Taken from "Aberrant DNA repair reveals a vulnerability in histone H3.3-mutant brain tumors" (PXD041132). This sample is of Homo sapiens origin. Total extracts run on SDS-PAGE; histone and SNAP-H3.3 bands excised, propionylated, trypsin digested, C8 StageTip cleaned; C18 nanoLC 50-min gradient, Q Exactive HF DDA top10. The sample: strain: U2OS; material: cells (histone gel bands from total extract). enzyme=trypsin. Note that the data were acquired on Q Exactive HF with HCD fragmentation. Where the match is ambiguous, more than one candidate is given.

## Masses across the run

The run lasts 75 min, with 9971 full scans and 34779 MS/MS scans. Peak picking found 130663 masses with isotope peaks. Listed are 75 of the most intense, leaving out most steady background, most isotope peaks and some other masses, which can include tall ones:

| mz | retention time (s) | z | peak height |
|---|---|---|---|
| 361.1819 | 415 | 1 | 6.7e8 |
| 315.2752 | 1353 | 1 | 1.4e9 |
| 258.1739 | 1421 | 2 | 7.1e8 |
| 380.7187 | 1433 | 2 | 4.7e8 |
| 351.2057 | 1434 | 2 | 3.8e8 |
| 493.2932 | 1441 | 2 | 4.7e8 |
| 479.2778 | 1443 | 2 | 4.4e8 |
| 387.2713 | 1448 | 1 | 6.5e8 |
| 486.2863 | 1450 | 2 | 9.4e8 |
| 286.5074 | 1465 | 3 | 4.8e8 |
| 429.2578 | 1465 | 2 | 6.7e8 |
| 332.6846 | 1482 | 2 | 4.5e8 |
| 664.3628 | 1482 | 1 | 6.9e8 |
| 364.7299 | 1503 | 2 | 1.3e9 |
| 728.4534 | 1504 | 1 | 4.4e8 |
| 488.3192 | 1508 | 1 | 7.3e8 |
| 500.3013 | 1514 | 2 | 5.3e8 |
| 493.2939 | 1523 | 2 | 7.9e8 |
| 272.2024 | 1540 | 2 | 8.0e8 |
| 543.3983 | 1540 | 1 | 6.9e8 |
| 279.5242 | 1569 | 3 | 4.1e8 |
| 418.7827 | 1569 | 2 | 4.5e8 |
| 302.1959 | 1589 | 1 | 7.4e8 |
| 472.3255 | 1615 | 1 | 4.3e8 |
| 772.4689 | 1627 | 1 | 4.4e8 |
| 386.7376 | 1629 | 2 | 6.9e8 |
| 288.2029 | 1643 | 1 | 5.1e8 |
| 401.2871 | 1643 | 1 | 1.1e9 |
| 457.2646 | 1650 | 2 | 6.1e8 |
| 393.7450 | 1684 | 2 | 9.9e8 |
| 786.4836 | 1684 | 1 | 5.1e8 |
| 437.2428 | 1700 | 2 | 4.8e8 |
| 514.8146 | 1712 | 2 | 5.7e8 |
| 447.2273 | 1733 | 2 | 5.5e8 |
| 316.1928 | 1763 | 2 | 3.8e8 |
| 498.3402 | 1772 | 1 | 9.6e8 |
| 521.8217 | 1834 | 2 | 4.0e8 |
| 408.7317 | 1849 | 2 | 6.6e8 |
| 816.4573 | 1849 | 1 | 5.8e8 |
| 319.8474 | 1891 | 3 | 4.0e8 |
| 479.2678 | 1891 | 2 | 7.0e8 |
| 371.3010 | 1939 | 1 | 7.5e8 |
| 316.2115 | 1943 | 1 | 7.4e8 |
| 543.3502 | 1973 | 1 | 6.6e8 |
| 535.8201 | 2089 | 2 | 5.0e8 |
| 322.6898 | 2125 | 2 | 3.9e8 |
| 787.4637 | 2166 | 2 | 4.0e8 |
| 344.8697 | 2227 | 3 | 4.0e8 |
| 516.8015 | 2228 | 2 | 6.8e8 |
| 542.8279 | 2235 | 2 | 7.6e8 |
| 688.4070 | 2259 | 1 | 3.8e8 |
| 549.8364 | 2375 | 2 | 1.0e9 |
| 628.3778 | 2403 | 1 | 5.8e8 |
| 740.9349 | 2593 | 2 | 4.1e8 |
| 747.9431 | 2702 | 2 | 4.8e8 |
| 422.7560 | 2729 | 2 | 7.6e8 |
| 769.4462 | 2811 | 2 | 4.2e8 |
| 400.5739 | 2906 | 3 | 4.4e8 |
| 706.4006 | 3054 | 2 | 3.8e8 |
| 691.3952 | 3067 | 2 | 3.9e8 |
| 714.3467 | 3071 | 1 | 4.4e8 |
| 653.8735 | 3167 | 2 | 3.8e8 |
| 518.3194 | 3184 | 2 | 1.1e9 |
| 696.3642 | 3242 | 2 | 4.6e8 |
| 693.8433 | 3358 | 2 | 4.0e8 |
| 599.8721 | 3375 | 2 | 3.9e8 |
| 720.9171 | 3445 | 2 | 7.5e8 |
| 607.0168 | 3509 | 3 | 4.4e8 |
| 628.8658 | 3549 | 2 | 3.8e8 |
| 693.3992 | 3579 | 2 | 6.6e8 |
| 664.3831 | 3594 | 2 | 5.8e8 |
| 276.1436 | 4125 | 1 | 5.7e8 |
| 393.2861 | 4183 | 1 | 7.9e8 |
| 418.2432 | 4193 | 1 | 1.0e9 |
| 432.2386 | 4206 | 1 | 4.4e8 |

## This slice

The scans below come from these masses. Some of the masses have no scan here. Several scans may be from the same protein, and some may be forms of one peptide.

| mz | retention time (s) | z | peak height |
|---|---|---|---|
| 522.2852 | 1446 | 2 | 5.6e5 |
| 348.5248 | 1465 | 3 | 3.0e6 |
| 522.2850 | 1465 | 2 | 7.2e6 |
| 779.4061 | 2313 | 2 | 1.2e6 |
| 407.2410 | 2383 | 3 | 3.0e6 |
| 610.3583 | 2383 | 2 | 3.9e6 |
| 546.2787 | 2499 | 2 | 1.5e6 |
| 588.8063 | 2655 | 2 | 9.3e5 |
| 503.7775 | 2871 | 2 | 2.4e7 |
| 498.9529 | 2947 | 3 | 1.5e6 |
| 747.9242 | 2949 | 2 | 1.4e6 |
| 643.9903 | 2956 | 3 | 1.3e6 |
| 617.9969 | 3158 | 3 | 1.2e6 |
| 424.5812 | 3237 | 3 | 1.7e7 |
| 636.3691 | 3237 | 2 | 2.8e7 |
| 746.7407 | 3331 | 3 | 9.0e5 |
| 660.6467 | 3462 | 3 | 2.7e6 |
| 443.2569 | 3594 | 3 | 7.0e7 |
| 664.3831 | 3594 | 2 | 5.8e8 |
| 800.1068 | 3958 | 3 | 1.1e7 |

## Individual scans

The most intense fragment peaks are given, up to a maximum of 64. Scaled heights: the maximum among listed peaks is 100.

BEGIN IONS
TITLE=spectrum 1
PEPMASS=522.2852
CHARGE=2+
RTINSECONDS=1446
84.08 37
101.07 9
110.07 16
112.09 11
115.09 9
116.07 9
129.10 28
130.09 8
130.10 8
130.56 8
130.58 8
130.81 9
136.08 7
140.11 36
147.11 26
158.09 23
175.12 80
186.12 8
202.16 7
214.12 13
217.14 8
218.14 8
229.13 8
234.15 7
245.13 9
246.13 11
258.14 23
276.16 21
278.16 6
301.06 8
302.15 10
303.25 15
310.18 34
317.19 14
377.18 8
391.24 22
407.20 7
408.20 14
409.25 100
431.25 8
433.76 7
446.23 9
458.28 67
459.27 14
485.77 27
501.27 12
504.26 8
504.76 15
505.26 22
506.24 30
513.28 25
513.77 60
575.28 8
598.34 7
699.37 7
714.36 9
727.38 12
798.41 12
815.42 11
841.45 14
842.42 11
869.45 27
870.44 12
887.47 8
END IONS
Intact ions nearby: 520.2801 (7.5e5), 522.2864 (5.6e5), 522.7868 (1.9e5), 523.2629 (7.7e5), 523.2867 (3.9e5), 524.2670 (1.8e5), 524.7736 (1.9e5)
Matches:
1) K[+56.0262]QREEAAR (strong, 90%)
Fragment matches: 175.12 y1 | 513.77 p-NH3 2+ | 869.45 b7 | 513.28 p-H2O 2+ | 158.09 y1-NH3 | 841.45 a7 | 317.19 y3 | 727.38 b5 | 798.41 b6 | 112.09 imm. R-NH3 | 842.42 y7-NH3 | 714.36 y6-NH3 | 101.07 imm. Q | 446.23 y4 | 575.28 y5 | 229.13 y2-NH3 | 598.34 b4

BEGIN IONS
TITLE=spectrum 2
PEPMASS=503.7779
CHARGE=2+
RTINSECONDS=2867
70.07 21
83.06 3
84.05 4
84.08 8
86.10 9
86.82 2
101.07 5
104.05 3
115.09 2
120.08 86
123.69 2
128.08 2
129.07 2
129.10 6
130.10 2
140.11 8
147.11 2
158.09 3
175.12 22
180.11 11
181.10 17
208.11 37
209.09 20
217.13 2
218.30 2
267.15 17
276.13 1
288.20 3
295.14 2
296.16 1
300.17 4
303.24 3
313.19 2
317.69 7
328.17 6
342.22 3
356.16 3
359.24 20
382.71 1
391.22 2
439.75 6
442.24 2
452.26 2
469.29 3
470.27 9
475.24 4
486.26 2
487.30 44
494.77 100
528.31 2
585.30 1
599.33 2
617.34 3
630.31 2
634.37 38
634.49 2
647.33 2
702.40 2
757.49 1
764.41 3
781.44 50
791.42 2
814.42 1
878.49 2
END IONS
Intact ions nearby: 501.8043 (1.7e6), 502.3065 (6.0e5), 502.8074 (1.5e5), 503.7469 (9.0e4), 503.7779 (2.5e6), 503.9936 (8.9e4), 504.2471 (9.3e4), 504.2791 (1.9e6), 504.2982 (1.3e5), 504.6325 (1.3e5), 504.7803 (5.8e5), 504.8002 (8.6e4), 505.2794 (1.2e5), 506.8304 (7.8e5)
Matches:
1) QPFFQK[+56.0262]R (strong, 90%)
Fragment matches: 494.77 p-H2O 2+ | 120.08 imm. F | 781.44 y5 | 487.30 y3 | 634.37 y4 | 208.11 b2-H2O | 175.12 y1 | 70.07 imm. P | 209.09 b2-NH3 | 359.24 y2 | 267.15 FF-CO internal | 470.27 y3-NH3 | 317.69 y4 2+ | 439.75 y6 2+ | 101.07 a1 | 84.05 imm. Q-NH3 | 342.22 y2-NH3 | 617.34 y4-NH3 | 764.41 y5-NH3 | 356.16 b3-NH3 | 469.29 y3-H2O | 158.09 y1-NH3 | 295.14 FF internal | 391.22 y5 2+ | 878.49 y6 | 630.31 b5-H2O | 313.19 QK[+56.0262] internal | 814.42 b6-H2O | 276.13 FQ internal | 382.71 y5-NH3 2+

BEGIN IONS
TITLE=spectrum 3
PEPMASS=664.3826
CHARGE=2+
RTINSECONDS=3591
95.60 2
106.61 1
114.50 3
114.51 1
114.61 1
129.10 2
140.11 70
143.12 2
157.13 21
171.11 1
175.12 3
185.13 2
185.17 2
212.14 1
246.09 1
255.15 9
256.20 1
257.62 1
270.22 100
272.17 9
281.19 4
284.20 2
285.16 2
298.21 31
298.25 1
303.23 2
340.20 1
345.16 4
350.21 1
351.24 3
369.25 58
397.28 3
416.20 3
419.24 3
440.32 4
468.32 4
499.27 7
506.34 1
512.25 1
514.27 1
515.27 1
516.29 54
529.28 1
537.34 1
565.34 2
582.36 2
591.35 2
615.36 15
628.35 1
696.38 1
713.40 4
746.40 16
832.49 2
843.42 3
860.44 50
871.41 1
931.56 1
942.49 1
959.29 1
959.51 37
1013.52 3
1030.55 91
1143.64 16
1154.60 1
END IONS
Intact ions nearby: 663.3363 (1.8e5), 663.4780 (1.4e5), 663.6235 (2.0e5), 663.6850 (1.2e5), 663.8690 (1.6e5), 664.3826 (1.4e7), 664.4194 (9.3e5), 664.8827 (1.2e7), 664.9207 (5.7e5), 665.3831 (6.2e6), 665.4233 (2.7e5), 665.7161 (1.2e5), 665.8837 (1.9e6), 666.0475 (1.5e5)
Matches:
1) K[+56.0262]LAVNMVPFPR (strong, 85%)
2) other (very weak, 15%)
Fragment matches: 270.22 a2 | 1030.55 y9 | 369.25 b3 | 516.29 y4 | 860.44 y7 | 959.51 y8 | 298.21 b2 | 157.13 a1 | 746.40 y6 | 1143.64 y10 | 615.36 y5 | 255.15 y2-NH3 | 272.17 y2 | 499.27 y4-NH3 | 440.32 a4 | 468.32 b4 | 281.19 b2-NH3 | 345.16 VNM internal | 713.40 b6 | 416.20 AVNM internal | 351.24 b3-H2O | 1013.52 y9-NH3 | 843.42 y7-NH3 | 175.12 y1 | 419.24 y3 | 285.16 AVN internal | 143.12 AV-CO internal | 565.34 b5-NH3 | 284.20 LAV internal | 185.13 LA internal | 582.36 b5 | 696.38 b6-NH3 | 246.09 NM internal | 942.49 y8-NH3 | 171.11 AV internal

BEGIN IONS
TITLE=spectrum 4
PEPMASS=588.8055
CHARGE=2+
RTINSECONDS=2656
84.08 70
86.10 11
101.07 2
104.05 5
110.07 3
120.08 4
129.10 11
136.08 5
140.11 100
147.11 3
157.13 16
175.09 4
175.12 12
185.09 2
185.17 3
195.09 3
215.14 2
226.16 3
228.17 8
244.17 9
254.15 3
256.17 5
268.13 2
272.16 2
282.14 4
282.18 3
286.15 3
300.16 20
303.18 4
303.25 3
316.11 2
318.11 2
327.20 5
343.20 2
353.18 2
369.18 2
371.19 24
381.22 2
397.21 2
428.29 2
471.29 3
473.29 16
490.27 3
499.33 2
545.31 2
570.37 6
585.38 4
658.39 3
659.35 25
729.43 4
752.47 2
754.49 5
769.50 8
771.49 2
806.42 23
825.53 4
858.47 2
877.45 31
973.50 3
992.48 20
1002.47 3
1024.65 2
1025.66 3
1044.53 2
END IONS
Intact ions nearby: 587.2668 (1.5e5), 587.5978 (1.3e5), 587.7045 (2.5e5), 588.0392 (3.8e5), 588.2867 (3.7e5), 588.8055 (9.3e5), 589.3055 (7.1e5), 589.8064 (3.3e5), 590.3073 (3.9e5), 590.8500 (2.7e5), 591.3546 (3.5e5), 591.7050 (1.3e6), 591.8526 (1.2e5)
Matches:
1) K[+56.0262]DAFADAVQR (strong, 85%)
2) other (very weak, 15%)
Fragment matches: 877.45 y8 | 659.35 y6 | 371.19 b3 | 806.42 y7 | 992.48 y9 | 300.16 b2 | 157.13 a1 | 473.29 y4 | 175.12 y1 | 303.18 y2 | 282.14 b2-H2O | 120.08 imm. F | 353.18 b3-H2O | 272.16 a2 | 343.20 a3 | 101.07 imm. Q

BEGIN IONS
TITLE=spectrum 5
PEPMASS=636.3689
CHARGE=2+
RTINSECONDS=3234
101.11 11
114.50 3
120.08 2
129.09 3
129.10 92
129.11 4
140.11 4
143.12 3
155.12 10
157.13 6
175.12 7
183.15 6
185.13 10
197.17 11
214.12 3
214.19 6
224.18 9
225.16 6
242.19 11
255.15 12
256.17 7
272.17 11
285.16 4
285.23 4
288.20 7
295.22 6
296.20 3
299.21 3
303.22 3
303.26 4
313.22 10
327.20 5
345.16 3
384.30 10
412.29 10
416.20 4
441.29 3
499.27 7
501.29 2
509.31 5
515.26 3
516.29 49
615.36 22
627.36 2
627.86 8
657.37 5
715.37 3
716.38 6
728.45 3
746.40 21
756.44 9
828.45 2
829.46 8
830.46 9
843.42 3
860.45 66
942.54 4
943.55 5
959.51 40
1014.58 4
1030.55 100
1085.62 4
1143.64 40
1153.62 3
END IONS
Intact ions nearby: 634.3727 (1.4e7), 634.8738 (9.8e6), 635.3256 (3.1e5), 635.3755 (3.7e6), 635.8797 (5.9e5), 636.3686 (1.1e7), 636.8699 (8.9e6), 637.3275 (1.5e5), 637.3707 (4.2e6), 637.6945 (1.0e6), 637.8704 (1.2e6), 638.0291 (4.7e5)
Compared with scan 3, this peptide measures about 56.03 Da lighter. Shared peaks include scan 3's y2, y4, y5, y6, y7, y8, y9 and y10. Moved by the same mass: that scan's b2 to 242.19, b3 to 313.22, b4 to 412.29, b6 to 657.37.
Matches:
1) KLAVNMVPFPR (very strong, 99%)
Fragment matches: 1030.55 y9 | 860.45 y7 | 516.29 y4 | 1143.64 y10 | 959.51 y8 | 615.36 y5 | 746.40 y6 | 255.15 y2-NH3 | 101.11 a1 | 272.17 y2 | 242.19 b2 | 384.30 a4 | 313.22 b3 | 185.13 LA internal | 412.29 b4 | 224.18 b2-H2O | 756.44 b7 | 627.86 p-NH3 2+ | 175.12 y1 | 499.27 y4-NH3 | 295.22 b3-H2O | 225.16 b2-NH3 | 157.13 LA-CO internal | 214.19 a2 | 657.37 b6 | 509.31 b5-NH3 | 285.23 a3 | 416.20 AVNM internal | 285.16 AVN internal | 129.11 imm. R | 345.16 VNM internal | 728.45 a7 | 214.12 VN internal | 843.42 y7-NH3 | 296.20 b3-NH3 | 627.36 p-H2O 2+ | 120.08 imm. F

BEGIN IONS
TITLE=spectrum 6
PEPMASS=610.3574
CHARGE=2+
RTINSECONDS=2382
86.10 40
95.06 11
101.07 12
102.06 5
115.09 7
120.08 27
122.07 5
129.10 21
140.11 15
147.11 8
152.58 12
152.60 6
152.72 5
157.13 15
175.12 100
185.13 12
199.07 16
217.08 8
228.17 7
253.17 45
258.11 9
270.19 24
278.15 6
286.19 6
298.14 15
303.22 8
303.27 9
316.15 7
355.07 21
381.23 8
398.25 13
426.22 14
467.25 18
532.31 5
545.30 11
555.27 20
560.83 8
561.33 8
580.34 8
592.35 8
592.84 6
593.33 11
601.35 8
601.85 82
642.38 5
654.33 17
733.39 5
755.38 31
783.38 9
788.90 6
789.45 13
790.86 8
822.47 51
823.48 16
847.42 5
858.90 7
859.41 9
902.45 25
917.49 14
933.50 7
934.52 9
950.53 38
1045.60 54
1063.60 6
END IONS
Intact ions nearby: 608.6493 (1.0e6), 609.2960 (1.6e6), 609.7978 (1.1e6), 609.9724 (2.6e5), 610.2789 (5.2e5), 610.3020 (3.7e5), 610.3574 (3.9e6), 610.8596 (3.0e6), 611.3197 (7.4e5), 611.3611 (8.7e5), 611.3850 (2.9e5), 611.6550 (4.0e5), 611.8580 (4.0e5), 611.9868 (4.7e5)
Matches:
1) LRQPFFQKR (very strong, 99%)
Fragment matches: 175.12 y1 | 601.85 p-NH3 2+ | 1045.60 b8 | 822.47 y6 | 253.17 b2-NH3 | 86.10 imm. L/I | 950.53 y7 | 120.08 imm. F | 270.19 b2 | 467.25 y7-NH3 2+ | 917.49 b7 | 398.25 b3 | 789.45 b6 | 101.07 imm. Q | 545.30 y8-NH3 2+ | 381.23 b3-NH3 | 303.22 y2 | 601.35 p-H2O 2+ | 933.50 y7-NH3 | 286.19 y2-NH3 | 642.38 b5
Further peaks fit a co-eluting peptide: ESVFTVEGGHR, charge 2, m/z 609.30; its peaks: 217.08 b2 | 316.15 b3 | 426.22 y4 | 555.27 y5 | 654.33 y6 | 755.38 y7 | 902.45 y8

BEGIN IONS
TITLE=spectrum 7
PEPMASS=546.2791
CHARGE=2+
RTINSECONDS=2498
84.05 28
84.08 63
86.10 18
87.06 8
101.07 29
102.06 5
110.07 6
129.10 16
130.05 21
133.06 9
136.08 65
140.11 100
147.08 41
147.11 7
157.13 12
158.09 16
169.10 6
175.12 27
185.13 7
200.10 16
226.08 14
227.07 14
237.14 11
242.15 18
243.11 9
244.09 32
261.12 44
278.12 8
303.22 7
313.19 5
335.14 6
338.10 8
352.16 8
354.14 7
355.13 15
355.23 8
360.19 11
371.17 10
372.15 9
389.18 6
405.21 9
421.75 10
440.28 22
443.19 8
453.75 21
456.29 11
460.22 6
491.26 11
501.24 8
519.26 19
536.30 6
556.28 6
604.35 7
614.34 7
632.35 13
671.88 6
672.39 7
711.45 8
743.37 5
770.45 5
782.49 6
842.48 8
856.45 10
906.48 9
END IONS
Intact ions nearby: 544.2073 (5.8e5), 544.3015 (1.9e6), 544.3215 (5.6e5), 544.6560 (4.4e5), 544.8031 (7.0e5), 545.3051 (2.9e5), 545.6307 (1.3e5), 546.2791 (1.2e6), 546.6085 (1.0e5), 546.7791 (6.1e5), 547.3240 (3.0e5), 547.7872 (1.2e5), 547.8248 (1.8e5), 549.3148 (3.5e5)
Matches:
1) GGYGK[+56.0262]LAQNQ (strong, 90%)
Fragment matches: 136.08 imm. Y | 261.12 y2 | 147.08 y1 | 244.09 y2-NH3 | 101.07 imm. Q | 84.05 imm. Q-NH3 | 130.05 y1-NH3 | 519.26 b5 | 86.10 imm. L/I | 632.35 b6 | 491.26 a5 | 371.17 y3-H2O | 372.15 y3-NH3 | 243.11 y2-H2O | 405.21 YGK[+56.0262] internal | 443.19 y4-NH3 | 355.23 GK[+56.0262]L internal | 278.12 b3 | 87.06 a2 | 614.34 b6-H2O | 604.35 a6 | 389.18 y3 | 460.22 y4 | 556.28 y5-NH3 | 335.14 b4 | 313.19 LAQ internal

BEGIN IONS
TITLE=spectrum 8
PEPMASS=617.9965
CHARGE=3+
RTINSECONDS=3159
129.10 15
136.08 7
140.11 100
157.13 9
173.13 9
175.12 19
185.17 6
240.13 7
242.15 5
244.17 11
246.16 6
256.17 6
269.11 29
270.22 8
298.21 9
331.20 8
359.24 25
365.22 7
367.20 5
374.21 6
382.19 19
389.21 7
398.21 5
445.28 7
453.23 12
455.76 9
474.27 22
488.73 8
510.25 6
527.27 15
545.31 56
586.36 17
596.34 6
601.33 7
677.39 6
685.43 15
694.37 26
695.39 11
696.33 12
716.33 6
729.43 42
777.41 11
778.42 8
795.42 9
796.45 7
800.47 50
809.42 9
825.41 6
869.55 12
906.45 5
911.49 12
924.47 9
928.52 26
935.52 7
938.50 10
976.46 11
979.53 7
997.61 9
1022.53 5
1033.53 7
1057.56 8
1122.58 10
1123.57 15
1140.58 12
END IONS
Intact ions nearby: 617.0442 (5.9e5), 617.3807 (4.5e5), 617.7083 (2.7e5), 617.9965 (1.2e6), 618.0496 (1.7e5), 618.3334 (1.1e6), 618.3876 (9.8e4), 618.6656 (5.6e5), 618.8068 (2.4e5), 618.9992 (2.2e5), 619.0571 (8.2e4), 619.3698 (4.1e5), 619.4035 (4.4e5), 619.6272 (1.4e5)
Matches:
1) MHLAGK[+56.0262]TEQAK[+56.0262]ADLAR (strong, 90%)
Fragment matches: 545.31 y5 | 800.47 y7 | 729.43 y6 | 269.11 b2 | 928.52 y8 | 694.37 b6 | 359.24 y3 | 474.27 y4 | 382.19 b3 | 175.12 y1 | 1123.57 b10 | 911.49 y8-NH3 | 453.23 b4 | 777.41 b7-H2O | 795.42 b7 | 924.47 b8 | 455.76 y8-H2O 2+ | 1057.56 y9 | 389.21 b7-H2O 2+ | 365.22 y6 2+ | 510.25 b5 | 256.17 AK[+56.0262] internal | 246.16 y2 | 242.15 GK[+56.0262] internal | 906.45 b8-H2O | 398.21 b7 2+

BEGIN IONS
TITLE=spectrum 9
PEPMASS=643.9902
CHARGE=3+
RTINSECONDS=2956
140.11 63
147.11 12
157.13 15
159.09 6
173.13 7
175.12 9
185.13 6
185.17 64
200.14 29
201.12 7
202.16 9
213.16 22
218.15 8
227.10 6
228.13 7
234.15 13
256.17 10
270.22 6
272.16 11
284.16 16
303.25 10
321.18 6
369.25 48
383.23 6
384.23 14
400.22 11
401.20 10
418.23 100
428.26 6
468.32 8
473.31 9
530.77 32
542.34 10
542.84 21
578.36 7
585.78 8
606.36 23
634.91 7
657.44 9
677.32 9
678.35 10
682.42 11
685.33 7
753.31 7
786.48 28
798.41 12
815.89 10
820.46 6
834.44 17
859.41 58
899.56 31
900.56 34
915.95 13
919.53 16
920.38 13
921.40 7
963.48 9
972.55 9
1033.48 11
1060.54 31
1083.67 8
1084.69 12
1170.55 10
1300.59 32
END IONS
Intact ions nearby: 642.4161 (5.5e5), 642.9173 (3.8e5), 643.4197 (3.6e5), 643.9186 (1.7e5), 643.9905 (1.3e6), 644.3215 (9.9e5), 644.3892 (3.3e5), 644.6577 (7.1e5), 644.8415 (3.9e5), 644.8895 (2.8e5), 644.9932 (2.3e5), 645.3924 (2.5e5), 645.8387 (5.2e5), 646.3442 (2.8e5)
Matches:
1) VLSK[+56.0262]EFHLNESGDPSSK (strong, 90%)
Fragment matches: 418.23 y4 | 185.17 a2 | 859.41 y15 2+ | 1300.59 y12-NH3 | 213.16 b2 | 915.95 y16 2+ | 234.15 y2 | 147.11 y1 | 1033.48 y10 | 400.22 y4-H2O | 1170.55 y11 | 815.89 y14 2+ | 401.20 y4-NH3 | 677.32 y7 | 585.78 y11 2+ | 321.18 y3

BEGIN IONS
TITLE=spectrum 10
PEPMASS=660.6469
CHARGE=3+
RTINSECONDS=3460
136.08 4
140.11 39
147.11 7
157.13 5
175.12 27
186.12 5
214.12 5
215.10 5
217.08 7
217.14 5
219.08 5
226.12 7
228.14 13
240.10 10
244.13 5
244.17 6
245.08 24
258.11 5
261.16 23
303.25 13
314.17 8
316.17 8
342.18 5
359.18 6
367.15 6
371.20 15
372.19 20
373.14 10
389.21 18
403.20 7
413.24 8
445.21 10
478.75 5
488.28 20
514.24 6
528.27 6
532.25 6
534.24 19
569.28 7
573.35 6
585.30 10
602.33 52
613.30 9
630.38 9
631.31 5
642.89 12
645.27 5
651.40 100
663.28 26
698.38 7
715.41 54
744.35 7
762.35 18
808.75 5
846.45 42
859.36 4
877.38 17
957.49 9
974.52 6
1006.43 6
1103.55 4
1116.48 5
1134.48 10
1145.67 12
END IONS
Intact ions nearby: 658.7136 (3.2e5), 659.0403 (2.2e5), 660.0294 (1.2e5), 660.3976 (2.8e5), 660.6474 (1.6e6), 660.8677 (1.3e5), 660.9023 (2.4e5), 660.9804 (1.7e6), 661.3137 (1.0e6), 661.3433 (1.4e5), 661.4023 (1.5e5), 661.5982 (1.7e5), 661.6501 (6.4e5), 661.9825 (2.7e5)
Matches:
1) MSMK[+56.0262]EVDEQMLNVQNK (moderate, 80%)
2) other (very weak, 20%)
Fragment matches: 715.41 y6 | 602.33 y5 | 846.45 y7 | 663.28 b5 | 245.08 DE internal | 261.16 y2 | 372.19 y3-NH3 | 488.28 y4 | 534.24 b4 | 389.21 y3 | 762.35 b6 | 877.38 b7 | 371.20 y3-H2O | 228.14 LN internal | 373.14 DEQ internal | 240.10 EQ-H2O internal | 1134.48 b9 | 585.30 y5-NH3 | 445.21 MK[+56.0262]E internal | 957.49 y8-NH3 | 314.17 K[+56.0262]E internal | 316.17 MK[+56.0262] internal | 413.24 K[+56.0262]EV internal | 403.20 SMK[+56.0262] internal | 698.38 y6-NH3 | 744.35 b6-H2O | 147.11 y1 | 217.08 DE-CO internal | 359.18 MLN internal | 532.25 SMK[+56.0262]E internal | 528.27 K[+56.0262]EVD internal | 1006.43 b8 | 974.52 y8 | 645.27 b5-H2O | 219.08 b2 | 215.10 VD internal | 342.18 NVQ internal | 258.11 EQ internal | 244.13 y2-NH3 | 186.12 NV-CO internal | 214.12 NV internal | 1116.48 b9-H2O | 859.36 b7-H2O | 1103.55 y9

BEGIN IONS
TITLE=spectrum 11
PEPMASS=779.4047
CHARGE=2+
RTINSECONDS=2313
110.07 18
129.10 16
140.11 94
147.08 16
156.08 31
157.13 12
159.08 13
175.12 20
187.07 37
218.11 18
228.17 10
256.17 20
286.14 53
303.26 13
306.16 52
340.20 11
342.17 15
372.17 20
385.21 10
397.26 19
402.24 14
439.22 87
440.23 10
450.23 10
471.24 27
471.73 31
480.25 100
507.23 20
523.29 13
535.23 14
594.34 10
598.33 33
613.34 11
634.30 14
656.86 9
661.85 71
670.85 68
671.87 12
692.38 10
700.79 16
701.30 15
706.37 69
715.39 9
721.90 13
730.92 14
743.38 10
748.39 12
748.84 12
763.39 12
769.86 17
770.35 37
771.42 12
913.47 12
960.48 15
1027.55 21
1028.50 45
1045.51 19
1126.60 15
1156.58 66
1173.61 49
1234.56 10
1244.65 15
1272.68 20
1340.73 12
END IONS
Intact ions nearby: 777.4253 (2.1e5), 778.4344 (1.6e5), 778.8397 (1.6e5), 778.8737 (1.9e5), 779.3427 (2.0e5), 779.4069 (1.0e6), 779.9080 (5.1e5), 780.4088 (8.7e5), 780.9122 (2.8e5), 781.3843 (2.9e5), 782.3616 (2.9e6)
Matches:
1) DAVVGRPSMDKK[+56.0262]AQ (strong, 90%)
Fragment matches: 661.85 b12-H2O 2+ | 706.37 b13 2+ | 670.85 b12 2+ | 1156.58 b11 | 286.14 b3 | 1173.61 y10 | 1028.50 b10 | 187.07 b2 | 598.33 b6 | 471.73 y8-H2O 2+ | 1272.68 y11 | 256.17 K[+56.0262]A internal | 218.11 y2 | 147.08 y1 | 960.48 y8 | 402.24 y3 | 721.90 y13 2+ | 159.08 a2 | 913.47 b9 | 1340.73 b12 | 385.21 b4 | 228.17 K[+56.0262]A-CO internal | 743.38 PSMDKK[+56.0262] internal

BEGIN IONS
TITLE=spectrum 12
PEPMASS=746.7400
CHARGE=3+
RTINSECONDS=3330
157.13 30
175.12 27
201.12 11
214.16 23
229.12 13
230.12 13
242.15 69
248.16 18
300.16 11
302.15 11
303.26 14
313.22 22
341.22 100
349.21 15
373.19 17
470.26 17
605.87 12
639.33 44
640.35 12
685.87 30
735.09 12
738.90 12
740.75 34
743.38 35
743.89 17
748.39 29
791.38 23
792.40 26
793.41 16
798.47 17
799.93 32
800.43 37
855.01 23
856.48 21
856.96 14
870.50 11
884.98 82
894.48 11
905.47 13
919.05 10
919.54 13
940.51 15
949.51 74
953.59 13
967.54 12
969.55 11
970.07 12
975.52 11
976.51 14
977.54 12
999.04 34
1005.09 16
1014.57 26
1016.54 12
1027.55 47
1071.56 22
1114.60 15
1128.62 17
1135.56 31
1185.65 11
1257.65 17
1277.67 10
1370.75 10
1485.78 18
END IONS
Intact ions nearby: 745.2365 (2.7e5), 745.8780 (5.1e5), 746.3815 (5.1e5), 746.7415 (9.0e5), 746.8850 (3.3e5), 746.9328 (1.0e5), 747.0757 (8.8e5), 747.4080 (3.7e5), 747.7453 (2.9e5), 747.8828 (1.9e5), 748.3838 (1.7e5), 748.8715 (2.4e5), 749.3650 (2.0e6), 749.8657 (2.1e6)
Matches:
1) K[+56.0262]GVEGLIDIENPNRVAQTTK (strong, 90%)
Fragment matches: 341.22 b3 | 884.98 y16 2+ | 949.51 y17 2+ | 242.15 b2 | 1027.55 y19 2+ | 800.43 y14 2+ M+1 | 743.38 y13 2+ | 999.04 y18 2+ | 799.93 y14 2+ | 685.87 y12 2+ | 157.13 a1 | 1014.57 y9 | 214.16 a2 | 313.22 a3 | 856.48 y15 2+ | 1485.78 y13 | 248.16 y2 | 470.26 b4 | 1128.62 y10 | 1257.65 y11 | 349.21 y3 | 940.51 y17-H2O 2+ | 230.12 QT internal | 229.12 VE internal | 300.16 EGL internal | 201.12 VE-CO internal | 1370.75 y12

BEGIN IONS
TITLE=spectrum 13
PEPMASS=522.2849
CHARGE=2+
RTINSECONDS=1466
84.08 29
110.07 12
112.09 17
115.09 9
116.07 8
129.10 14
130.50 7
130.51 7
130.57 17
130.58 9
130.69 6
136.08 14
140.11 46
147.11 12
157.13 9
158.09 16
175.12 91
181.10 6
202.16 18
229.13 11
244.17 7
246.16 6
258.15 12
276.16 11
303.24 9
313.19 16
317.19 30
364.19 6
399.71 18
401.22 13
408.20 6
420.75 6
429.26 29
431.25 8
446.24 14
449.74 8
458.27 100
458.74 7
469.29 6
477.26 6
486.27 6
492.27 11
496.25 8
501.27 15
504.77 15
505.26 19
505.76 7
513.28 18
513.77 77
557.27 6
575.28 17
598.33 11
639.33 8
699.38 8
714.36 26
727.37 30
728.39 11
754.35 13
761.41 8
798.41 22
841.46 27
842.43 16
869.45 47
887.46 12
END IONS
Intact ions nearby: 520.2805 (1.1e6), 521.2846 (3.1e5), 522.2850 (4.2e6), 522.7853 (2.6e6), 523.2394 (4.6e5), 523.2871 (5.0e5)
Same precursor as scan 1 and at about the same time. Recurring here: that scan's b4, b5, b6, b7, y1, y3, y4 and y5.
Matches:
1) K[+56.0262]QREEAAR (strong, 85%)
2) other (very weak, 15%)
Fragment matches: 175.12 y1 | 513.77 p-NH3 2+ | 869.45 b7 | 317.19 y3 | 727.37 b5 | 841.46 a7 | 714.36 y6-NH3 | 798.41 b6 | 513.28 p-H2O 2+ | 399.71 b6 2+ | 575.28 y5 | 112.09 imm. R-NH3 | 158.09 y1-NH3 | 313.19 b2 | 446.24 y4 | 598.33 b4 | 229.13 y2-NH3 | 157.13 a1 | 699.38 a5 | 364.19 b5 2+ | 557.27 y5-H2O | 246.16 y2 | 469.29 b3

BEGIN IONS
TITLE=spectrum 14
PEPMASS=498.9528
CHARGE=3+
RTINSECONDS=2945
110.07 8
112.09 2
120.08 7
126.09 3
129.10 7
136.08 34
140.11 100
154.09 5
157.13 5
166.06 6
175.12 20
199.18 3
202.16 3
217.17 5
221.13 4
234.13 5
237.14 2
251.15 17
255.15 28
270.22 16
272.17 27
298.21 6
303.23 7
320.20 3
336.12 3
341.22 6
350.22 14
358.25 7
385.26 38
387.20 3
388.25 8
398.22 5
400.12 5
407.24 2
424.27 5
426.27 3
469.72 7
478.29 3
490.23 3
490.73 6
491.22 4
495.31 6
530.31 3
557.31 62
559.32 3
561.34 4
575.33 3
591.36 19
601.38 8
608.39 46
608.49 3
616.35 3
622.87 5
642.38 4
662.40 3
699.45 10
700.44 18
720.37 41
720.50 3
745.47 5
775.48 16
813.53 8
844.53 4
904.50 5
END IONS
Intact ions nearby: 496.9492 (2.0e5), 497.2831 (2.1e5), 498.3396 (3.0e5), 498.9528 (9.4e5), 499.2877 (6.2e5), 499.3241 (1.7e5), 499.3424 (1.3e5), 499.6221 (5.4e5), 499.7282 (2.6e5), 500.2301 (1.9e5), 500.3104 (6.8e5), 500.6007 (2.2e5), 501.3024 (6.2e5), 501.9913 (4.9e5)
Matches:
1) IHVGK[+56.0262]K[+56.0262]YGDIPR (strong, 90%)
Fragment matches: 557.31 y5 | 720.37 y6 | 385.26 y3 | 136.08 imm. Y | 255.15 y2-NH3 | 272.17 y2 | 175.12 y1 | 591.36 b5 | 251.15 b2 | 775.48 b6 | 350.22 b3 | 110.07 imm. H | 388.25 b6 2+ | 341.22 VGK[+56.0262] internal | 336.12 YGD internal | 426.27 GK[+56.0262]K[+56.0262] internal | 407.24 b4 | 112.09 imm. R-NH3 | 237.14 HV internal

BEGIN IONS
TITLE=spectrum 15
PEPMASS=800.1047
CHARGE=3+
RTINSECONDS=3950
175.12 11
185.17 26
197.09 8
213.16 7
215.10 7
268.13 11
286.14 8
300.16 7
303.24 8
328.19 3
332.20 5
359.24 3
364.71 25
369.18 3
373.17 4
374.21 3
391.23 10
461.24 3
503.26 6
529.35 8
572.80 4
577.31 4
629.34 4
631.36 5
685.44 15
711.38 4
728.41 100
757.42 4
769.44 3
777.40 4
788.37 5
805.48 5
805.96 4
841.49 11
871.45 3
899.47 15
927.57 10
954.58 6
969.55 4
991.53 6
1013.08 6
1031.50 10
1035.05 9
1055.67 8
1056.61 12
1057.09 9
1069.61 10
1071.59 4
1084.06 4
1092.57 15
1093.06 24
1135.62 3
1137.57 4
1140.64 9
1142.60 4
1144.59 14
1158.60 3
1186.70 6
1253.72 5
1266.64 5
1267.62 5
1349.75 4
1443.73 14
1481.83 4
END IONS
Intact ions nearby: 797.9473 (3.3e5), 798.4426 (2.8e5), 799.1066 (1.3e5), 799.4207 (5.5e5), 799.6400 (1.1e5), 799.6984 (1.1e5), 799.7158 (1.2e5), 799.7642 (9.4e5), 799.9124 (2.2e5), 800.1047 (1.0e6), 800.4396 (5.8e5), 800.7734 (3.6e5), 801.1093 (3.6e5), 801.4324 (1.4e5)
Matches:
1) AGVKMILIQDGSQNTNVDKPLR picked at isotope +1 (weak, 55%)
2) other (weak, 45%)
Fragment matches: 899.47 y16 2+ | 1443.73 y13 | 175.12 y1 | 841.49 y7 | 1069.61 b10 | 954.58 b9

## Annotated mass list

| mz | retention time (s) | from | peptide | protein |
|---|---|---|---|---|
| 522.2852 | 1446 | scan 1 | K[+56.0262]QREEAAR | PDAP1 |
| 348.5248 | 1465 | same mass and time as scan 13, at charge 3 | K[+56.0262]QREEAAR | PDAP1 |
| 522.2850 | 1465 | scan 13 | K[+56.0262]QREEAAR | PDAP1 |
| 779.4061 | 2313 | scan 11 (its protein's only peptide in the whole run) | DAVVGRPSMDKK[+56.0262]AQ | ATL3 (rests on one peptide) |
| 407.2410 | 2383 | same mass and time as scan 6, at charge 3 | LRQPFFQKR | SET (or a close relative) |
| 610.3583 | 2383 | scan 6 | LRQPFFQKR | SET (or a close relative) |
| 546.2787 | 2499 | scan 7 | GGYGK[+56.0262]LAQNQ | NCBP2 |
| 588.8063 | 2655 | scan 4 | K[+56.0262]DAFADAVQR | KHSRP |
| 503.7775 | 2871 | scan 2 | QPFFQK[+56.0262]R | SET (or a close relative) |
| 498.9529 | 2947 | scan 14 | IHVGK[+56.0262]K[+56.0262]YGDIPR | LSM1 |
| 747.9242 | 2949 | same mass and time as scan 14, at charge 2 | IHVGK[+56.0262]K[+56.0262]YGDIPR | LSM1 |
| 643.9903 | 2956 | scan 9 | VLSK[+56.0262]EFHLNESGDPSSK | SET |
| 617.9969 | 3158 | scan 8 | MHLAGK[+56.0262]TEQAK[+56.0262]ADLAR | PDAP1 |
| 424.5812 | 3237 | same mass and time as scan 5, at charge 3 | KLAVNMVPFPR | TUBB (or a close relative) |
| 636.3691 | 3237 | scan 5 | KLAVNMVPFPR | TUBB (or a close relative) |
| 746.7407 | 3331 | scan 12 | K[+56.0262]GVEGLIDIENPNRVAQTTK | PDAP1 |
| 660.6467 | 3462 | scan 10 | MSMK[+56.0262]EVDEQMLNVQNK (uncertain) | TUBB (or a close relative), if the peptide is right |
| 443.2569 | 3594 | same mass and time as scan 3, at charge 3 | K[+56.0262]LAVNMVPFPR | TUBB (or a close relative) |
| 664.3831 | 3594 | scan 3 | K[+56.0262]LAVNMVPFPR | TUBB (or a close relative) |
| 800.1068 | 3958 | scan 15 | AGVKMILIQDGSQNTNVDKPLR picked at isotope +1 (uncertain) | KHSRP, if the peptide is right |

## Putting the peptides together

- Scans 1, 8, 12 and 13: 3 peptides of 28 kDa heat- and acid-stable phosphoprotein (PDAP1, Q13442). These scans cover residues 75-94, 127-142 and 148-155 of its 181 residues.
- Scans 2, 6 and 9: 3 peptides of Protein SET (SET, Q01105). These scans cover residues 76-84 and 151-167 of its 290 residues. 2 of the peptides could also come from a close relative.